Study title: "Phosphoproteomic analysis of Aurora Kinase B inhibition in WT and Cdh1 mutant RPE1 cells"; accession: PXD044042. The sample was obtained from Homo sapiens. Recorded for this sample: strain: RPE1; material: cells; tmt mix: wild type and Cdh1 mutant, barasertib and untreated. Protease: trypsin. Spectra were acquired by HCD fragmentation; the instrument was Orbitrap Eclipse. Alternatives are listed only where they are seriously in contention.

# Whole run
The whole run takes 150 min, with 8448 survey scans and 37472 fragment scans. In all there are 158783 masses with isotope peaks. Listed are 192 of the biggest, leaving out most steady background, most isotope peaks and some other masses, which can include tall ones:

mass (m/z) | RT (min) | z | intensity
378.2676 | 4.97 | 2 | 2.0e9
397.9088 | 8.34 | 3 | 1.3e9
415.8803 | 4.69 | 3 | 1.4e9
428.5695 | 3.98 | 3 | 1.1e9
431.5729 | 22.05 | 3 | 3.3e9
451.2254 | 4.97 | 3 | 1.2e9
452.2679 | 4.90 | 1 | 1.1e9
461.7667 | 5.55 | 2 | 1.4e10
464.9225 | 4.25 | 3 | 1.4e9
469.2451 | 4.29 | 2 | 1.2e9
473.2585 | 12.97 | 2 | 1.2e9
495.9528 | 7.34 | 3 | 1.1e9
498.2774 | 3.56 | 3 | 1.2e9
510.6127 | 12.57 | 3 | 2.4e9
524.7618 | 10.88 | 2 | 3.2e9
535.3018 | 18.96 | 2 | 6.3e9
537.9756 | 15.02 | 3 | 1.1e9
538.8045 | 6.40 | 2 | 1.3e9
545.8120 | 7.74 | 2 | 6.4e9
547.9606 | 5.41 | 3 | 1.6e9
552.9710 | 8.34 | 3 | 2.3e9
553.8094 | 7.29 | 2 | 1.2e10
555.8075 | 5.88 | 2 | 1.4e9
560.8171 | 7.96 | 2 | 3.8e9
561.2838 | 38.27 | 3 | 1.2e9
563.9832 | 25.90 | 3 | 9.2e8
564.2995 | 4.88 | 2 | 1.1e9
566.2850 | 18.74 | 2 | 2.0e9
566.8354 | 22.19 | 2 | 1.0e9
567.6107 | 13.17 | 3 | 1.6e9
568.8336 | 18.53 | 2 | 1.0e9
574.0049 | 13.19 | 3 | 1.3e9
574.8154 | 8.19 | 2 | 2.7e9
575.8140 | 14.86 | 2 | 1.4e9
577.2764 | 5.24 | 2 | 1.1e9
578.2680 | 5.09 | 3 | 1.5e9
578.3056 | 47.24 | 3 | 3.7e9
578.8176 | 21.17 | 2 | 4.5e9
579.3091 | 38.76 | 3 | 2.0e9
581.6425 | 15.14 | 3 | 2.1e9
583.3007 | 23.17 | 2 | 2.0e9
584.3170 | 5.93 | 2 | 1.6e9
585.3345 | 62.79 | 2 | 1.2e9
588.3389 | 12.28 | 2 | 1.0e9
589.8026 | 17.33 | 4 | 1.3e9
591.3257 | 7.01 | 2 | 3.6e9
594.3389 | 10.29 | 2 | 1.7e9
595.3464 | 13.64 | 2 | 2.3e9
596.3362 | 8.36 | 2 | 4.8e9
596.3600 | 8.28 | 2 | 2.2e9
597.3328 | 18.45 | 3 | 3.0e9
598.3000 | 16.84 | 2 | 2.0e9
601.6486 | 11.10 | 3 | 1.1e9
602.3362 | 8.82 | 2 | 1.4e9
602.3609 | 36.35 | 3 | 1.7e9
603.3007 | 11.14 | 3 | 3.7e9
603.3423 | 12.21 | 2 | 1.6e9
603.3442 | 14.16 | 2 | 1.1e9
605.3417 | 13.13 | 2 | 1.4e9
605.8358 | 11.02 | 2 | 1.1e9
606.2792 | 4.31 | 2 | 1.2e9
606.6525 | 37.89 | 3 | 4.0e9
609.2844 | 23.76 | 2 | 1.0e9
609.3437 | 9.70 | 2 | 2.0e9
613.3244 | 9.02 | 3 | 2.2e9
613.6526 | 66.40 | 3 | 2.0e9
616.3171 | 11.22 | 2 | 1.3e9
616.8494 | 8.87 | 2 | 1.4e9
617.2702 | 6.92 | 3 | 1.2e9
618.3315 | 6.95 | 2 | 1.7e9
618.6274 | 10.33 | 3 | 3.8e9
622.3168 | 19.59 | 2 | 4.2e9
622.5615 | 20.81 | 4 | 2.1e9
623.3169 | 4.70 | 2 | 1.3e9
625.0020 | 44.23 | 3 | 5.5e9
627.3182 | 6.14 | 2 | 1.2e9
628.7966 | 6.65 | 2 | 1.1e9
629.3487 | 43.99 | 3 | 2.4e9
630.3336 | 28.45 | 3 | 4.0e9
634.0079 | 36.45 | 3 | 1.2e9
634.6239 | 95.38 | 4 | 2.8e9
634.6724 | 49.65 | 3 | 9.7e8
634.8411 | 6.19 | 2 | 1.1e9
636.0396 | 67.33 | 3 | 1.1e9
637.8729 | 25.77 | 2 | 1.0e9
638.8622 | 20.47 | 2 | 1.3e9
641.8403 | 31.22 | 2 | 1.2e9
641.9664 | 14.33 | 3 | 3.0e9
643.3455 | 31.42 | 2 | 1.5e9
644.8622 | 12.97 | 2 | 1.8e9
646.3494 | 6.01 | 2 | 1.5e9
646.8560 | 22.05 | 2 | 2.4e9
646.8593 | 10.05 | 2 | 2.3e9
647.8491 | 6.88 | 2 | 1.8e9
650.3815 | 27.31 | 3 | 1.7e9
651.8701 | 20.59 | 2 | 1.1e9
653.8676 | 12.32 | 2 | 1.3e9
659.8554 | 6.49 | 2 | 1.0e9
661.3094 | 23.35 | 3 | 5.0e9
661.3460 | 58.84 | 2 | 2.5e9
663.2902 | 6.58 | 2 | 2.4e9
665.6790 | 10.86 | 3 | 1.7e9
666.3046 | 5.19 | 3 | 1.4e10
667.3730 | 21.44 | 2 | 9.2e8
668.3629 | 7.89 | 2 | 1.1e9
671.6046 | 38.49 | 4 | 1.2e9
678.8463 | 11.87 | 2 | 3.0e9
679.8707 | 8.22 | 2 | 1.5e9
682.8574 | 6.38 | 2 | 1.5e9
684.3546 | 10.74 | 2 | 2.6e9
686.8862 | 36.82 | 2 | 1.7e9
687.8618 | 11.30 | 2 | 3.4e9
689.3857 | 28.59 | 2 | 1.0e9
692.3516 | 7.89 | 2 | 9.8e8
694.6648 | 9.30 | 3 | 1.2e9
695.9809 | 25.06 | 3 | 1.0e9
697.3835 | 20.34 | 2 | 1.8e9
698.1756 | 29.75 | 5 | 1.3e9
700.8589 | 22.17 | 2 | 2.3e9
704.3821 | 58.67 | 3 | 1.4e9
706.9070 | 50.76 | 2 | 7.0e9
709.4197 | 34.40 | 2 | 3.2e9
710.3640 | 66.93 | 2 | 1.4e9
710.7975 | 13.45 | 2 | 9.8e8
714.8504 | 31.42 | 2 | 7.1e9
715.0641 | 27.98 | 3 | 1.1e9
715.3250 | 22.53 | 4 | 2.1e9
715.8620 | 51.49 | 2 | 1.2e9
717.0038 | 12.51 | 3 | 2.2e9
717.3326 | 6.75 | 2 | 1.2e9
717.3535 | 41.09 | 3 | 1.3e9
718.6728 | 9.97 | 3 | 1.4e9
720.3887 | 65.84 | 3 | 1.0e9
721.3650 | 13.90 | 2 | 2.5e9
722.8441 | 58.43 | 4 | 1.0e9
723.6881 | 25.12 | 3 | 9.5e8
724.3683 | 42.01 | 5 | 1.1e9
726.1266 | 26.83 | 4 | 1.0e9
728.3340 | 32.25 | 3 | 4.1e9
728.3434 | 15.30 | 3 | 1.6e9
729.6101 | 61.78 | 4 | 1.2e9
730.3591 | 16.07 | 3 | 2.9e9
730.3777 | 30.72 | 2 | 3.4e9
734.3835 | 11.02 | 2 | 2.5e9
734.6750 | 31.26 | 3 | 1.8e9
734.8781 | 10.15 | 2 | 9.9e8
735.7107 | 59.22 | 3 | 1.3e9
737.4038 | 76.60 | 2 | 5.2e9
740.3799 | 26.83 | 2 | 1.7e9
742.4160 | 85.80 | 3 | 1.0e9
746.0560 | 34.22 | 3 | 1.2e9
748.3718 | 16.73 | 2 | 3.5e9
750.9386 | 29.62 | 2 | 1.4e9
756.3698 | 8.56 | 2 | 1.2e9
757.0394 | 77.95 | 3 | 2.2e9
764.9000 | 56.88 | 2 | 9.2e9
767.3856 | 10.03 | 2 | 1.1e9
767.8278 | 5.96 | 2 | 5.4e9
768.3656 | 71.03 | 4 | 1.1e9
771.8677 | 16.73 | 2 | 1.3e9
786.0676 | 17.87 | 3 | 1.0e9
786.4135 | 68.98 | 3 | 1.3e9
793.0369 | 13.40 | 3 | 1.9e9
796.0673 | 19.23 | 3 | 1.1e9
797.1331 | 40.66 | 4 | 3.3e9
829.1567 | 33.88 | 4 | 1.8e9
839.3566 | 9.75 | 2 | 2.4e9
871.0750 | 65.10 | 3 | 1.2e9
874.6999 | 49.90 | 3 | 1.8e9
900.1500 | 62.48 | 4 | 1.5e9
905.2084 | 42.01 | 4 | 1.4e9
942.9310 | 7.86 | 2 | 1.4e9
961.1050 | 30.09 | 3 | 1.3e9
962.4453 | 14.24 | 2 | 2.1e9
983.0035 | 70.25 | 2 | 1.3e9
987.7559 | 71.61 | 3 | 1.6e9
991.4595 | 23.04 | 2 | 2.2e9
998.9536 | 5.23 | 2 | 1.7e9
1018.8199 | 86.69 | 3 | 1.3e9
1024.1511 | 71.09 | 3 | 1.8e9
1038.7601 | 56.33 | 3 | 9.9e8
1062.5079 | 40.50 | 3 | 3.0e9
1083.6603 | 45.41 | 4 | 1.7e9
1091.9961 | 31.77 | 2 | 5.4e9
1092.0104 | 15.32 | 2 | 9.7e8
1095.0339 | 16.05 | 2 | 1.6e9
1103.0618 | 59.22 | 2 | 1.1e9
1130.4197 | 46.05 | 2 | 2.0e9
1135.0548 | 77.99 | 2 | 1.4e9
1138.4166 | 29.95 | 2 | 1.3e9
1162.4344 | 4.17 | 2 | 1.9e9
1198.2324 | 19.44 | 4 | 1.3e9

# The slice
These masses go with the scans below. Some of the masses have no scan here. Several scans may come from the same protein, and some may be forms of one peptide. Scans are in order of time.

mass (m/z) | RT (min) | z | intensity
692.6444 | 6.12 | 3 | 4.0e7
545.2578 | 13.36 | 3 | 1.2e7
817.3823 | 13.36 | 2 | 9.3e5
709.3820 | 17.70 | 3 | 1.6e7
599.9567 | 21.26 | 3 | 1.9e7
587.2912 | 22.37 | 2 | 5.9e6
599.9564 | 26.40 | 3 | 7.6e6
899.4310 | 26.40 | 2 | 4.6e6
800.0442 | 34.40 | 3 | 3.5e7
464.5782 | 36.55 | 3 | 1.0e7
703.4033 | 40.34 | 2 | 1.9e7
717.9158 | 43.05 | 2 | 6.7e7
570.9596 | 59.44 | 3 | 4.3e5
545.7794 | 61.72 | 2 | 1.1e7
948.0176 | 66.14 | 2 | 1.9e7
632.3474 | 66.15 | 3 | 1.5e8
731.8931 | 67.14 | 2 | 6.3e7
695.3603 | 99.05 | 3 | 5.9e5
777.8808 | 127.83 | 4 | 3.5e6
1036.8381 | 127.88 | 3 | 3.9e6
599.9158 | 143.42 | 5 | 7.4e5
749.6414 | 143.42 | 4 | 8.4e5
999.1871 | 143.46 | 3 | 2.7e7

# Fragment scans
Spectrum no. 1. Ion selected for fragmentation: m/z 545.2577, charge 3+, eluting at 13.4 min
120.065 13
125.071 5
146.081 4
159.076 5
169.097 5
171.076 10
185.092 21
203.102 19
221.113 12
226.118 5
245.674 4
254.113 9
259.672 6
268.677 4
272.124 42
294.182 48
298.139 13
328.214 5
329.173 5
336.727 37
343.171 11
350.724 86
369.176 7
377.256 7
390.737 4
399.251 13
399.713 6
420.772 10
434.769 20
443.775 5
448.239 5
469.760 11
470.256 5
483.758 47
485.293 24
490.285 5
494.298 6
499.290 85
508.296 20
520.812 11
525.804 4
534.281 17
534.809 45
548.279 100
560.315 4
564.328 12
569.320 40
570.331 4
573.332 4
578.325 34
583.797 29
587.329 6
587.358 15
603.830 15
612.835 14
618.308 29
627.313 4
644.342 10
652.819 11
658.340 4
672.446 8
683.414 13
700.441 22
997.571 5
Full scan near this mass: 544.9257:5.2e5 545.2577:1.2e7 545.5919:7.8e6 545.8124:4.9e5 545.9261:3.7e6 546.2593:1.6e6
Ranked matches:
1. [TMTpro]-RGS[Phospho]LPAEASC[Carbamidomethyl]TT | 0.99
Source protein: Isoform 2 of Synaptopodin (SYNPO, Q8N3V7-2)
Marked peaks: y1 120.065, y2 221.113, b2^2+ 259.672, b3^2+ 343.171, b4^2+ 399.713, b5^2+ 448.239, b6^2+ 483.758, b7^2+ 548.279, b8^2+ 583.797, b9^2+ 627.313, y2-H2O 203.102, b3-H3PO4 587.358, b3-H3PO4^2+ 294.182, b4-H3PO4 700.441, b4-H3PO4^2+ 350.724, b5-H3PO4^2+ 399.251, b6-H3PO4^2+ 434.769, b7-H3PO4 997.571, b7-H3PO4^2+ 499.290, b8-H3PO4^2+ 534.809, b9-H3PO4^2+ 578.325, b9-H2O^2+ 618.308, b10-H3PO4^2+ 658.340, internal AS 159.076, internal PA 169.097, internal AEA-H2O 254.113, internal AEA 272.124, internal PAE 298.139, internal PAEA 369.176

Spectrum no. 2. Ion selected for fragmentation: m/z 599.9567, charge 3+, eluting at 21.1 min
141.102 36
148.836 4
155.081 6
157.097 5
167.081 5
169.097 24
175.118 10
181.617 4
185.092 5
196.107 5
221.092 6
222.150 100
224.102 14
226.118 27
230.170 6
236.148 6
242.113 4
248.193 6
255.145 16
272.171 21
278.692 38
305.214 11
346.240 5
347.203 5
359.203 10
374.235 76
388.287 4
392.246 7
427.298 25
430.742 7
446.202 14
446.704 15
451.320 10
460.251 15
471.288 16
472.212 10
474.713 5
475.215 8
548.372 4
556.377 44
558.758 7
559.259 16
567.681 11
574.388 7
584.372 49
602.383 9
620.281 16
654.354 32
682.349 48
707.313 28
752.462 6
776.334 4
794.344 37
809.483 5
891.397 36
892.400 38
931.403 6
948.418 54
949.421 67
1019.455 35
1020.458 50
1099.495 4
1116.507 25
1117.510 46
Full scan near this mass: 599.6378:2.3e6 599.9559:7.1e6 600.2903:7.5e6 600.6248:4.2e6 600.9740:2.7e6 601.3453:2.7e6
Ranked matches:
1. [TMTpro]-S[Phospho]PLPAGPSSC[Carbamidomethyl]TSPR | 0.99
Source protein: Isoform 2 of Synaptopodin (SYNPO, Q8N3V7-2)
Marked peaks: y1 175.118, y2 272.171, y3 359.203, y4 460.251, y5 620.281, y6 707.313, y7 794.344, y8 891.397, y8^2+ 446.202, y9 948.418, y9^2+ 474.713, y10 1019.455, y11 1116.507, y11^2+ 558.758, b1 472.212, b3 682.349, y2-NH3 255.145, y7-H2O 776.334, b2-H3PO4 471.288, b3-H3PO4 584.372, b5-H3PO4 752.462, b6-H3PO4 809.483, a3 654.354, internal PA-CO 141.102, internal GP 155.081, internal PS-CO 157.097, internal PS-H2O 167.081, internal PA 169.097, internal PS 185.092, internal GPS-H2O 224.102, internal PAG 226.118, internal GPS 242.113, cleaved tag 305.214, y8^2+ isotope 446.704, y8 isotope 892.400

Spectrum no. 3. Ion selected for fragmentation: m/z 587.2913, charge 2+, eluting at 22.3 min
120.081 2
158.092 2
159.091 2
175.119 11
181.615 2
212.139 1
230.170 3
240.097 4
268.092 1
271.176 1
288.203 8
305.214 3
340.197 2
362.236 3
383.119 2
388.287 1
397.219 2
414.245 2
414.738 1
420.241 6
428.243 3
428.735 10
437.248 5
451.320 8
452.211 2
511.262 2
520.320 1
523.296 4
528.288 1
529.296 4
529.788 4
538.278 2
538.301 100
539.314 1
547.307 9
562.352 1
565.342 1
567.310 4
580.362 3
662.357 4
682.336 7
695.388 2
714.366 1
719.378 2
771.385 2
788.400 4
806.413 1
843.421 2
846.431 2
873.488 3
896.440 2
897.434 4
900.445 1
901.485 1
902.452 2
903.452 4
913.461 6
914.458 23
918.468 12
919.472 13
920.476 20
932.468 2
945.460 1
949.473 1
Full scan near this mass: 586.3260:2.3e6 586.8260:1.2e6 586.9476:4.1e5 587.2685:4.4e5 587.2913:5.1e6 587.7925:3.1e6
Ranked matches:
1. [TMTpro]-GWNGS[Phospho]LR | 0.95
Source protein: Isoform 2 of Synaptopodin (SYNPO, Q8N3V7-2)
Marked peaks: y1 175.119, y2 288.203, b1 362.236, b3 662.357, b4 719.378, y1-NH3 158.092, y2-NH3 271.176, y4-H3PO4 414.245, y5-H3PO4 528.288, y6-H3PO4 714.366, b5-H3PO4 788.400, b6-H3PO4 901.485, a2 520.320, p-H3PO4^2+ 538.301, immonium W 159.091, cleaved tag 305.214

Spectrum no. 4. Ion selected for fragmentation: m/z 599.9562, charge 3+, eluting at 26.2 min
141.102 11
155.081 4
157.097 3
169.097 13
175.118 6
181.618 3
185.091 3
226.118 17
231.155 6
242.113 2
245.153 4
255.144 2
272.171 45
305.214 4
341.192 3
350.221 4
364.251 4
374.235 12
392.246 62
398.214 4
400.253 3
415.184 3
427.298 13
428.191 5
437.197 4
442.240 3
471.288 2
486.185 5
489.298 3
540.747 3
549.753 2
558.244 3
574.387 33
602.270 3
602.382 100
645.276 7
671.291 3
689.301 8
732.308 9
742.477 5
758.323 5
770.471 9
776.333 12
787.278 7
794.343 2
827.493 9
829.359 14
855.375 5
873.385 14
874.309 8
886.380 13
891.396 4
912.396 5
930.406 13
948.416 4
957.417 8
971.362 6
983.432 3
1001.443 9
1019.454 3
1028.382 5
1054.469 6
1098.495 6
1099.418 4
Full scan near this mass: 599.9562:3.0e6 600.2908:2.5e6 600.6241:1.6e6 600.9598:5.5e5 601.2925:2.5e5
Ranked matches:
1. [TMTpro]-SPLPAGPSSC[Carbamidomethyl]TS[Phospho]PR | 0.98
Source protein: Isoform 2 of Synaptopodin (SYNPO, Q8N3V7-2)
Marked peaks: y1 175.118, y2 272.171, y6 787.278, y7 874.309, y8 971.362, y8^2+ 486.185, y9 1028.382, y10 1099.418, b1 392.246, b2 489.298, b3 602.382, b5 770.471, b6 827.493, y2-NH3 255.144, y3-H3PO4 341.192, y4-H3PO4 442.240, y5-H3PO4 602.270, y6-H3PO4 689.301, y7-H3PO4 776.333, y8-H3PO4 873.385, y8-H3PO4^2+ 437.197, y9-H3PO4 930.406, y10-H3PO4 1001.443, y11-H3PO4 1098.495, y11-H3PO4^2+ 549.753, b2-H2O 471.288, a1 364.251, a3 574.387, a5 742.477, internal PA-CO 141.102, internal GP 155.081, internal PS-CO 157.097, internal PA 169.097, internal PS 185.091, internal PAG 226.118, internal GPS 242.113, cleaved tag 305.214

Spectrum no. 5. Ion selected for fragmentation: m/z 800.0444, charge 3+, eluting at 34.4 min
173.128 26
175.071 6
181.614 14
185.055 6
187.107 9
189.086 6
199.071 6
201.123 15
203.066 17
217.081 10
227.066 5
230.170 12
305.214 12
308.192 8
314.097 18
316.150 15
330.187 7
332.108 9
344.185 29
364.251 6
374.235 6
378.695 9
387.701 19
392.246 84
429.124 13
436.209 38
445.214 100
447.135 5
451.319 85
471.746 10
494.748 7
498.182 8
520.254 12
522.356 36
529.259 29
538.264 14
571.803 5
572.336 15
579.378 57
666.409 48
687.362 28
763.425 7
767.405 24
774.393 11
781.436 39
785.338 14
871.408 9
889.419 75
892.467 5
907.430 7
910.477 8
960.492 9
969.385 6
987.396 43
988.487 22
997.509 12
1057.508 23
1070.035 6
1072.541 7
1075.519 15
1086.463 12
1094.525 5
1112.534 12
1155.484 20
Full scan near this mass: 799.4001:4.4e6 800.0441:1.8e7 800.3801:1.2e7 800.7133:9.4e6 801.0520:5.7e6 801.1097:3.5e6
Ranked matches:
1. [TMTpro]-SPT[Phospho]DSDVSLDSEDSGAK[TMTpro] | 0.70
2. [TMTpro]-S[Phospho]PTDSDVSLDSEDSGAK[TMTpro] | 0.30
Source protein: Isoform 2 of Synaptopodin (SYNPO, Q8N3V7-2)
Marked peaks, assuming the first: y1 451.319, y2 522.356, y3 579.378, y4 666.409, y5 781.436, y6 910.477, y7 997.509, y8 1112.534, b1 392.246, b4 785.338, b6 987.396, b7 1086.463, y5-H2O 763.425, y6-H2O 892.467, y8-H2O 1094.525, b3-H3PO4 572.336, b4-H3PO4 687.362, b5-H3PO4 774.393, b6-H3PO4 889.419, b6-H2O 969.385, b7-H3PO4 988.487, b8-H3PO4 1075.519, b8-H2O 1155.484, a1 364.251, internal SL-CO 173.128, internal DS-CO 175.071, internal DS-H2O 185.055, internal VS 187.107, internal SE-CO 189.086, internal SE-H2O 199.071, internal SL 201.123, internal DS 203.066, internal SE 217.081, internal DSE-H2O 314.097, internal SLD 316.150, internal DSE 332.108, internal DSED 447.135, cleaved tag 305.214

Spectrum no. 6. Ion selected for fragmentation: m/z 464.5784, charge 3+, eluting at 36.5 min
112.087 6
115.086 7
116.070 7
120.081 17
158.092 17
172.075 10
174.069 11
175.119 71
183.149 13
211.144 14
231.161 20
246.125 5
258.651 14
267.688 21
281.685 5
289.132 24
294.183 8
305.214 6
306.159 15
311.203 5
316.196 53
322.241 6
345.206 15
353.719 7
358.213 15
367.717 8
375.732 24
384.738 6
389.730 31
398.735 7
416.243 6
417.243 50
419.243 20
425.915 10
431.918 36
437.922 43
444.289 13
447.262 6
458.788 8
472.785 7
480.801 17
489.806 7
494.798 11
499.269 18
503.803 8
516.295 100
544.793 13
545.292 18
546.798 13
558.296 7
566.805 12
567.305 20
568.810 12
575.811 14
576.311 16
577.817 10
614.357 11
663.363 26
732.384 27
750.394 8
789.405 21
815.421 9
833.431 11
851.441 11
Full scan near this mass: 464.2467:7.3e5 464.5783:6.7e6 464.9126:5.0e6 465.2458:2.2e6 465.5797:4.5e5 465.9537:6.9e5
Ranked matches:
1. [TMTpro]-RTS[Phospho]FPLMR | 0.85
2. [TMTpro]-RT[Phospho]SFPLMR | 0.10
Source protein: SUN domain-containing ossification factor (SUCO, Q9UBS9)
Marked peaks, assuming the first: y1 175.119, y2 306.159, y3 419.243, y4 516.295, y4^2+ 258.651, y5 663.363, b1^2+ 231.161, b2^2+ 281.685, y1-NH3 158.092, y2-NH3 289.132, y4-NH3 499.269, y6-H3PO4 732.384, y7-H3PO4 833.431, b3-H3PO4^2+ 316.196, b4-H3PO4^2+ 389.730, b6-H3PO4^2+ 494.798, p-H3PO4^3+ 431.918, internal PL-CO 183.149, internal PL 211.144, internal FPL 358.213, immonium R-NH3 112.087, immonium F 120.081, cleaved tag 305.214

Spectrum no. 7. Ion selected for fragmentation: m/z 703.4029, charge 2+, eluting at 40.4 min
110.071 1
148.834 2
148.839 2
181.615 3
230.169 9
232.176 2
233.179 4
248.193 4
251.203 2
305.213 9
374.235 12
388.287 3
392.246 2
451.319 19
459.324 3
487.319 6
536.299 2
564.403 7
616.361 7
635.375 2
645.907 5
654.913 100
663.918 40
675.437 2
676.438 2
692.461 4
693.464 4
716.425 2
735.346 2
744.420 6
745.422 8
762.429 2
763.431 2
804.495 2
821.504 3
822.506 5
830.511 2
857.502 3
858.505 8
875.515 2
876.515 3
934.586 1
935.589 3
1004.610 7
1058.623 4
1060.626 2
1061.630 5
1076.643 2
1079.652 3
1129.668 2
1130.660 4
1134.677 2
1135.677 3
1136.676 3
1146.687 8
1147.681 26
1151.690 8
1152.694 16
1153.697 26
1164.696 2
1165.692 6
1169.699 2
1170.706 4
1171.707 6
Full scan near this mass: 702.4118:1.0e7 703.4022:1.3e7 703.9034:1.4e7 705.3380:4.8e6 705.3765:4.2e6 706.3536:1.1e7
Ranked matches:
1. [TMTpro]-T[Phospho]VEGALK[TMTpro] | 0.85
Source protein: MICOS complex subunit MIC60 (IMMT, Q16891)
Marked peaks: y1 451.319, y2 564.403, y4 692.461, y5 821.504, y4-NH3 675.437, b2-H3PO4 487.319, b3-H3PO4 616.361, b5-H3PO4 744.420, b6-H3PO4 857.502, cleaved tag 305.213

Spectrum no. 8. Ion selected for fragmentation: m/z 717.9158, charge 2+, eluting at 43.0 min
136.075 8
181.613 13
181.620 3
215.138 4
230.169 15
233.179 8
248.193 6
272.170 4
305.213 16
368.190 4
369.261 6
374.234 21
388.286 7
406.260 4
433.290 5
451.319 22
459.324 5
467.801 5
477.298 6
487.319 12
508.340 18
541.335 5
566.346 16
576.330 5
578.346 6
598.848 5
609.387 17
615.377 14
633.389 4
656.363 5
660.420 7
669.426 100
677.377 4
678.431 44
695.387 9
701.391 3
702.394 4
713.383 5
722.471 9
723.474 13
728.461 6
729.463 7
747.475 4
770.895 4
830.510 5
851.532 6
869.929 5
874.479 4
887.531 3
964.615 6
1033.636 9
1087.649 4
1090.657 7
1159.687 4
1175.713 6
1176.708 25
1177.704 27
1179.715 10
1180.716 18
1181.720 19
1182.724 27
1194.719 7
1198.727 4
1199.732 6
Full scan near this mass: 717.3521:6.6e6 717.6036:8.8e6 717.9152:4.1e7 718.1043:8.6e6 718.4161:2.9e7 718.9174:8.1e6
Ranked matches:
1. [TMTpro]-S[Phospho]LQLTGK[TMTpro] | 0.35
Source protein: SUN domain-containing ossification factor (SUCO, Q9UBS9), if the peptide is right
Marked peaks: y1 451.319, y2 508.340, y3 609.387, y4 722.471, b2-H3PO4 487.319, b3-H3PO4 615.377, b4-H3PO4 728.461, cleaved tag 305.213

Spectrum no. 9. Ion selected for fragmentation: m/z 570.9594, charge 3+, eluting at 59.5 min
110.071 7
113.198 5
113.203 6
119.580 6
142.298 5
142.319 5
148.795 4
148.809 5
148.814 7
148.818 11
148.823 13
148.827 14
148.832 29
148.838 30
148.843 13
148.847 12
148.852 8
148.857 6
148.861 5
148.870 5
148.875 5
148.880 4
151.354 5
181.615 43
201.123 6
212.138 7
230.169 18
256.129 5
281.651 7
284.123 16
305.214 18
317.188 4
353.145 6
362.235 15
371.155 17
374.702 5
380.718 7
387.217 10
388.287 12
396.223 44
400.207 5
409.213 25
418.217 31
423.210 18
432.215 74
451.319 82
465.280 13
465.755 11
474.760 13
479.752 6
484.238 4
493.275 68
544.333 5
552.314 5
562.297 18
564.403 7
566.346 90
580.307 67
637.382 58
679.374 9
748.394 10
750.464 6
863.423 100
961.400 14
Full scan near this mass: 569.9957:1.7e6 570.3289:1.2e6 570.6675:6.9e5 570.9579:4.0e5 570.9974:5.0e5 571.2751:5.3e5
Ranked matches:
1. [TMTpro]-GMSVS[Phospho]DLADK[TMTpro] | 0.98
Source protein: MICOS complex subunit MIC60 (IMMT, Q16891)
Marked peaks: y1 451.319, y2 566.346, y3 637.382, y4 750.464, b1 362.235, b2 493.275, b3 580.307, b4 679.374, b6 961.400, b3-H2O 562.297, b5-H3PO4 748.394, b6-H3PO4 863.423, a2 465.280, a3 552.314, cleaved tag 305.214

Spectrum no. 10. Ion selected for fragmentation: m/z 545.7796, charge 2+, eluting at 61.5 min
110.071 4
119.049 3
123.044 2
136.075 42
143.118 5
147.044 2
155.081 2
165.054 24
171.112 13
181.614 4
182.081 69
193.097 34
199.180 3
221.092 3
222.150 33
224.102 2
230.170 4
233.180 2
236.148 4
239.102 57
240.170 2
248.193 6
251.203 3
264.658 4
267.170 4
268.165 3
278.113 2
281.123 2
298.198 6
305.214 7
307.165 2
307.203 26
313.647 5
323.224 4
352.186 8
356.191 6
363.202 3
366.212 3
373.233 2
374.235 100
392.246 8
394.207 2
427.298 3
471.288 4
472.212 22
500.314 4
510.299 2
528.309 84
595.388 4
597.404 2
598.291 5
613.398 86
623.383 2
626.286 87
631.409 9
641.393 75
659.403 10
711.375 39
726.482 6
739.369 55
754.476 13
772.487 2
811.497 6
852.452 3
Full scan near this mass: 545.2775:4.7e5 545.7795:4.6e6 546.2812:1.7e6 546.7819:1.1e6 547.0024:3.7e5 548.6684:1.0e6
Ranked matches:
1. [TMTpro]-S[Phospho]PGILGY | 0.99
Source protein: Isoform 2 of Synaptopodin (SYNPO, Q8N3V7-2)
Marked peaks: y1 182.081, y2 239.102, y3 352.186, b1 472.212, b3 626.286, b4 739.369, b5 852.452, y2-H2O 221.092, b2-H3PO4 471.288, b3-H3PO4 528.309, b4-H3PO4 641.393, b5-H3PO4 754.476, b6-H3PO4 811.497, a3 598.291, a4 711.375, internal GI-CO 143.118, internal PG 155.081, internal GI 171.112, internal PGI 268.165, immonium Y 136.075, cleaved tag 305.214

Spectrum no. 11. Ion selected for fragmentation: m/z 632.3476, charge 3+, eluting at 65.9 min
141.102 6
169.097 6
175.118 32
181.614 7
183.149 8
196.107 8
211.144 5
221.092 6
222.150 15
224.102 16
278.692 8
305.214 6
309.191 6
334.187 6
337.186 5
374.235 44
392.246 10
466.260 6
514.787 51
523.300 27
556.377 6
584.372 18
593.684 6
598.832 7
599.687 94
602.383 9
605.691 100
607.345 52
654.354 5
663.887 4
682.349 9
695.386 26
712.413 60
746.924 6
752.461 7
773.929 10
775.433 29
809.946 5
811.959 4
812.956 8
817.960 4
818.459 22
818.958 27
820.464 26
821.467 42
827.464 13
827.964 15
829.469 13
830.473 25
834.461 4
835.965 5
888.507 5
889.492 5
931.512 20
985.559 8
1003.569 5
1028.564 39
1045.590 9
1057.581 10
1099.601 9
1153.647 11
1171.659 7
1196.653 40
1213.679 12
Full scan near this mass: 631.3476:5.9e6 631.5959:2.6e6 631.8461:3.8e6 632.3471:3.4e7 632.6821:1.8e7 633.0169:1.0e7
Ranked matches:
1. [TMTpro]-S[Phospho]PLPAPPRPFLYR | 0.99
Source protein: Isoform 2 of Synaptopodin (SYNPO, Q8N3V7-2)
Marked peaks: y1 175.118, y5 695.386, y8 1045.590, y8^2+ 523.300, y10 1213.679, y10^2+ 607.345, y11^2+ 663.887, y12^2+ 712.413, b3 682.349, y6-NH3 834.461, y7-NH3 931.512, y7-NH3^2+ 466.260, y8-NH3 1028.564, y8-NH3^2+ 514.787, y9-NH3 1099.601, y10-NH3 1196.653, y10-NH3^2+ 598.832, b3-H3PO4 584.372, b5-H3PO4 752.461, a3 654.354, p-H3PO4^3+ 599.687, internal PA-CO 141.102, internal PA 169.097, internal PL-CO 183.149, internal PL 211.144, cleaved tag 305.214

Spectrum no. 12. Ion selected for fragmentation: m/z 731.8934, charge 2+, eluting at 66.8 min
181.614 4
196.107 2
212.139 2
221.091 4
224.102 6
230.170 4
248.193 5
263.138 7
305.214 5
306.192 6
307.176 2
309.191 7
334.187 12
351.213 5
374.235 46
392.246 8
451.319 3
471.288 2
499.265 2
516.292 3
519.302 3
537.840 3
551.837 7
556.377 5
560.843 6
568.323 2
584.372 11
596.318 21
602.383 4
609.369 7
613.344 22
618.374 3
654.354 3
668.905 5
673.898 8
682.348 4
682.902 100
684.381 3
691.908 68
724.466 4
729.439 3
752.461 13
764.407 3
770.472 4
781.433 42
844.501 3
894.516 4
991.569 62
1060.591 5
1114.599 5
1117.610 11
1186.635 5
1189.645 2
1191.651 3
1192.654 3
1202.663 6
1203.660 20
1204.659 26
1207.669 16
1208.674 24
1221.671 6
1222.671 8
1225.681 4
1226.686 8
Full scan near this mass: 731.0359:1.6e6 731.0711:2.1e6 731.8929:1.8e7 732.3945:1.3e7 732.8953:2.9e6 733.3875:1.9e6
Relative to scan 11, this peptide measures about 432.25 Da lighter. The peaks in common include scan 11's b3. Moved by the same mass, divided by the ion's charge: that scan's y5 to 263.138 (y2 here), y8 to 613.344 (y5 here), y8^2+ to 307.176 (y5^2+ here), y10 to 781.433 (y7 here).
Ranked matches:
1. [TMTpro]-S[Phospho]PLPAPPRPF | 0.99
Source protein: Isoform 2 of Synaptopodin (SYNPO, Q8N3V7-2)
Marked peaks: y2 263.138, y4 516.292, y5 613.344, y5^2+ 307.176, y6 684.381, y7 781.433, y8 894.516, y9 991.569, b3 682.348, y4-NH3 499.265, y5-NH3 596.318, y7-NH3 764.407, b2-H3PO4 471.288, b3-H3PO4 584.372, b5-H3PO4 752.461, b8-H3PO4^2+ 551.837, a3 654.354, p-H3PO4^2+ 682.902, internal PPR 351.213, internal PAPPR 519.302, cleaved tag 305.214

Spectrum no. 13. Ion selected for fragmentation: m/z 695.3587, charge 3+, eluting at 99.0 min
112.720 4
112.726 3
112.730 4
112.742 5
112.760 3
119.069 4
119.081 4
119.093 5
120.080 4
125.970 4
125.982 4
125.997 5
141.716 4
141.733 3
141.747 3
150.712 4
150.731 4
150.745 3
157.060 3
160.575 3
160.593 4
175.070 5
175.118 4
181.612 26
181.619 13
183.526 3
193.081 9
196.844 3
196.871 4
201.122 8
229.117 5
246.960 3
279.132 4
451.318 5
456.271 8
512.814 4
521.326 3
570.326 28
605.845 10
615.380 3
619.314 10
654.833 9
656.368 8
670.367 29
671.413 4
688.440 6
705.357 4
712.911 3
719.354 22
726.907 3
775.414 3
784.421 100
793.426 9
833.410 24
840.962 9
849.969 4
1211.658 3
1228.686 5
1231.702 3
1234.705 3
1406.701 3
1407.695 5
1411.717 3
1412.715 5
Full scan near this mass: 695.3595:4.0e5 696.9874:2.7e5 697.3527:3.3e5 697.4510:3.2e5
Ranked matches:
1. [TMTpro]-GGLRPGS[Phospho]LDAEIDLLSS | 0.75
2. [TMTpro]-GLGRPGS[Phospho]LDAEIDLLSS | 0.25
Source protein: Thyroid receptor-interacting protein 6 (TRIP6, Q15654), if the peptide is right
Marked peaks, assuming the first: y2 193.081, b4 688.440, b9^2+ 619.314, b10^2+ 654.833, b11^2+ 719.354, b13^2+ 833.410, y2-H2O 175.070, b4-NH3 671.413, b7-H3PO4^2+ 456.271, b8-H3PO4^2+ 512.814, b9-H3PO4^2+ 570.326, b10-H3PO4^2+ 605.845, b11-H3PO4^2+ 670.367, b12-H3PO4^2+ 726.907, b13-H3PO4^2+ 784.421, b14-H3PO4^2+ 840.962, internal LS 201.122, internal LD 229.117

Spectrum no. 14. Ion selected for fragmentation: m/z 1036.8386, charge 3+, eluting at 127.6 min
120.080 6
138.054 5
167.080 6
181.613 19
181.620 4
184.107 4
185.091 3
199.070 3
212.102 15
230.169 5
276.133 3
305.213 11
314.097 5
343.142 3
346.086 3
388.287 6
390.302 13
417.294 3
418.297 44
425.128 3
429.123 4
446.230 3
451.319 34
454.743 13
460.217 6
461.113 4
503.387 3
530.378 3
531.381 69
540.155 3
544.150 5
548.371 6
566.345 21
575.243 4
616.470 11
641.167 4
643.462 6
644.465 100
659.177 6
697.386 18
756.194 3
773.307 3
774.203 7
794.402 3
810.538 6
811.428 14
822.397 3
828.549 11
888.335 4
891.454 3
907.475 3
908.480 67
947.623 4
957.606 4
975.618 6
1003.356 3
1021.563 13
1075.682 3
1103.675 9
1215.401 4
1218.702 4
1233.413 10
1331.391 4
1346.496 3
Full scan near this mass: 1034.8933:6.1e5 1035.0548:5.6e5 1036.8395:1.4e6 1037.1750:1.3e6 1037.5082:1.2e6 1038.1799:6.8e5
Ranked matches:
1. [TMTpro]-ILLPSFQDS[Phospho]EDDDDILPNMDK[TMTpro] | 0.99
Source protein: Mis18-binding protein 1 (MIS18BP1, Q6P0N0)
Marked peaks: y1 451.319, y2 566.345, y3 697.386, y4 811.428, y5 908.480, y5^2+ 454.743, y6 1021.563, b1 418.297, b2 531.381, b3 644.465, b5 828.549, b6 975.618, b7 1103.675, b8 1218.702, y4-NH3 794.402, y5-NH3 891.454, y5-NH3^2+ 446.230, b5-H2O 810.538, b6-H2O 957.606, a1 390.302, a2 503.387, a3 616.470, a6 947.623, a7 1075.682, internal PS-H2O 167.080, internal PN-CO 184.107, internal PS 185.091, internal PN 212.102, internal FQ 276.133, internal PNM 343.142, internal DDD 346.086, internal PSFQ 460.217, internal DDDD 461.113, internal PSFQD 575.243, immonium F 120.080, cleaved tag 305.213

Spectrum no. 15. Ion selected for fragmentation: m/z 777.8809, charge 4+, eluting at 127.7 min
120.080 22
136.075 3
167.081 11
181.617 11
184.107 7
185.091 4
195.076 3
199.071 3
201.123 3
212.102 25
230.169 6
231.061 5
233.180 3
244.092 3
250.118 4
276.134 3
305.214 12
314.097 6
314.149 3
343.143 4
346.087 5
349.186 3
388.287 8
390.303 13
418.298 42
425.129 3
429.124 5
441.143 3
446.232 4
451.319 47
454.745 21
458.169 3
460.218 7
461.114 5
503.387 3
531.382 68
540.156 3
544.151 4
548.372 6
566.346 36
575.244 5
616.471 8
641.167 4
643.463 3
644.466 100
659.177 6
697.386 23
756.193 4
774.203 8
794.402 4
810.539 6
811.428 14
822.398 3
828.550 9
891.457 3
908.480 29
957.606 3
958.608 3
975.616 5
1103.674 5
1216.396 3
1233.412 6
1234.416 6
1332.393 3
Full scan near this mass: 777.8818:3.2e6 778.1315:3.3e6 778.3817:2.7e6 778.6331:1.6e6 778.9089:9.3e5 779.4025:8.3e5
Same neutral mass as scan 14, in a different charge state and at about the same time. Recurring here: scan 14's b6, b7, y1, y2, y3, y4, y5 and y5^2+.
Ranked matches:
1. [TMTpro]-ILLPSFQDS[Phospho]EDDDDILPNMDK[TMTpro] | 0.99
Source protein: Mis18-binding protein 1 (MIS18BP1, Q6P0N0)
Marked peaks: y1 451.319, y2 566.346, y3 697.386, y4 811.428, y5 908.480, y5^2+ 454.745, b1 418.298, b2 531.382, b3 644.466, b5 828.550, b6 975.616, b7 1103.674, y4-NH3 794.402, y5-NH3 891.457, y5-NH3^2+ 446.232, b5-H2O 810.539, b6-H2O 957.606, a1 390.303, a2 503.387, a3 616.471, internal PS-H2O 167.081, internal PN-CO 184.107, internal PS 185.091, internal PN 212.102, internal DD 231.061, internal QD 244.092, internal FQ 276.134, internal PNM 343.143, internal DDD 346.087, internal PNMD 458.169, internal PSFQ 460.218, internal DDDD 461.114, internal PSFQD 575.244, immonium F 120.080, cleaved tag 305.214, b6-H2O isotope 958.608

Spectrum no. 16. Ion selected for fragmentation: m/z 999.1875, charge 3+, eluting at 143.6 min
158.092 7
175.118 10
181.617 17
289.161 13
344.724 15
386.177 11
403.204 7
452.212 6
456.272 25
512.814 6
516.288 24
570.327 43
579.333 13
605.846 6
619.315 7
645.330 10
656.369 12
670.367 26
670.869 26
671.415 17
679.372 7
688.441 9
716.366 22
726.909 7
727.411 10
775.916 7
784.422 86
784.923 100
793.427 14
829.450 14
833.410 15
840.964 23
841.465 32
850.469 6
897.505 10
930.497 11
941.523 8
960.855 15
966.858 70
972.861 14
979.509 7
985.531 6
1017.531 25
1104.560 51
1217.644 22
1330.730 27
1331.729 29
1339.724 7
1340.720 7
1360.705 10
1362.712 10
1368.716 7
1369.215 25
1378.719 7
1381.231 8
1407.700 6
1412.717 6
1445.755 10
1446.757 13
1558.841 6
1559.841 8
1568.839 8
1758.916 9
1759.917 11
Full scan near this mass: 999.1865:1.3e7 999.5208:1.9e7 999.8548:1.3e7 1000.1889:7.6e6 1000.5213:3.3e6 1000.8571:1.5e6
Ranked matches:
1. [TMTpro]-GGLRPGS[Phospho]LDAEIDLLSSTLAELNGGR | 0.99
Source protein: Thyroid receptor-interacting protein 6 (TRIP6, Q15654)
Marked peaks: y1 175.118, y3 289.161, y4 403.204, y5 516.288, y6 645.330, y7 716.366, y8 829.450, y9 930.497, y10 1017.531, y11 1104.560, y12 1217.644, y13 1330.730, y14 1445.755, y15 1558.841, y17 1758.916, b4 688.441, b4^2+ 344.724, b9^2+ 619.315, b13^2+ 833.410, y1-NH3 158.092, y4-NH3 386.177, b4-NH3 671.415, b7-H3PO4^2+ 456.272, b8-H3PO4^2+ 512.814, b9-H3PO4^2+ 570.327, b10-H3PO4^2+ 605.846, b11-H3PO4 1339.724, b11-H3PO4^2+ 670.367, b12-H3PO4^2+ 726.909, b13-H3PO4^2+ 784.422, b14-H3PO4^2+ 840.964, b15-H3PO4^2+ 897.505, b11-H3PO4^2+ isotope 670.869, b12-H3PO4^2+ isotope 727.411, b13-H3PO4^2+ isotope 784.923, b14-H3PO4^2+ isotope 841.465, y13 isotope 1331.729, b11-H3PO4 isotope 1340.720, y14 isotope 1446.757, y15 isotope 1559.841, y17 isotope 1759.917

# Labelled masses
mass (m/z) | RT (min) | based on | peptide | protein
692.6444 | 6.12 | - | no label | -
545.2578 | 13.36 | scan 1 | [TMTpro]-RGS[Phospho]LPAEASC[Carbamidomethyl]TT | SYNPO
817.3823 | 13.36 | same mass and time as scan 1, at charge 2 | [TMTpro]-RGS[Phospho]LPAEASC[Carbamidomethyl]TT | SYNPO
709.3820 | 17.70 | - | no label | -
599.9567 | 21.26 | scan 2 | [TMTpro]-S[Phospho]PLPAGPSSC[Carbamidomethyl]TSPR | SYNPO
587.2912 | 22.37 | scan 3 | [TMTpro]-GWNGS[Phospho]LR | SYNPO
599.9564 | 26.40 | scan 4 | [TMTpro]-SPLPAGPSSC[Carbamidomethyl]TS[Phospho]PR | SYNPO
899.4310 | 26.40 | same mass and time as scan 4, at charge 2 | [TMTpro]-SPLPAGPSSC[Carbamidomethyl]TS[Phospho]PR | SYNPO
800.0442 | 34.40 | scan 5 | [TMTpro]-SPT[Phospho]DSDVSLDSEDSGAK[TMTpro] (site uncertain) | SYNPO
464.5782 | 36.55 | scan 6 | [TMTpro]-RTS[Phospho]FPLMR (site uncertain) | SUCO
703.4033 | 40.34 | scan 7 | [TMTpro]-T[Phospho]VEGALK[TMTpro] | IMMT
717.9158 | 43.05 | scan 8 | [TMTpro]-S[Phospho]LQLTGK[TMTpro] (only a guess) | SUCO, if the peptide is right
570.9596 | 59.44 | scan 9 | [TMTpro]-GMSVS[Phospho]DLADK[TMTpro] | IMMT
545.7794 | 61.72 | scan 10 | [TMTpro]-S[Phospho]PGILGY | SYNPO
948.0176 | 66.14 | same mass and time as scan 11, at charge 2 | [TMTpro]-S[Phospho]PLPAPPRPFLYR | SYNPO
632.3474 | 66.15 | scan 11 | [TMTpro]-S[Phospho]PLPAPPRPFLYR | SYNPO
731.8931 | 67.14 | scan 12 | [TMTpro]-S[Phospho]PLPAPPRPF | SYNPO
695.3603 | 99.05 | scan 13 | [TMTpro]-GGLRPGS[Phospho]LDAEIDLLSS (uncertain) | TRIP6, if the peptide is right
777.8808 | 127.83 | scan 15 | [TMTpro]-ILLPSFQDS[Phospho]EDDDDILPNMDK[TMTpro] | MIS18BP1
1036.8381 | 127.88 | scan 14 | [TMTpro]-ILLPSFQDS[Phospho]EDDDDILPNMDK[TMTpro] | MIS18BP1
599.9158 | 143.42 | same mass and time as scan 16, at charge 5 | [TMTpro]-GGLRPGS[Phospho]LDAEIDLLSSTLAELNGGR | TRIP6
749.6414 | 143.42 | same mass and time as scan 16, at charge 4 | [TMTpro]-GGLRPGS[Phospho]LDAEIDLLSSTLAELNGGR | TRIP6
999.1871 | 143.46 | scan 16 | [TMTpro]-GGLRPGS[Phospho]LDAEIDLLSSTLAELNGGR | TRIP6

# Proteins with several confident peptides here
- Scans 1, 2, 3, 4, 5, 10, 11 and 12: 7 peptides of Isoform 2 of Synaptopodin (SYNPO, Q8N3V7-2). These scans cover residues 826-852, 854-877, 883-889 and 892-903 of its 903 residues.
- Scans 7 and 9: 2 peptides of MICOS complex subunit MIC60 (IMMT, Q16891). These scans cover residues 276-282 and 386-395 of its 758 residues.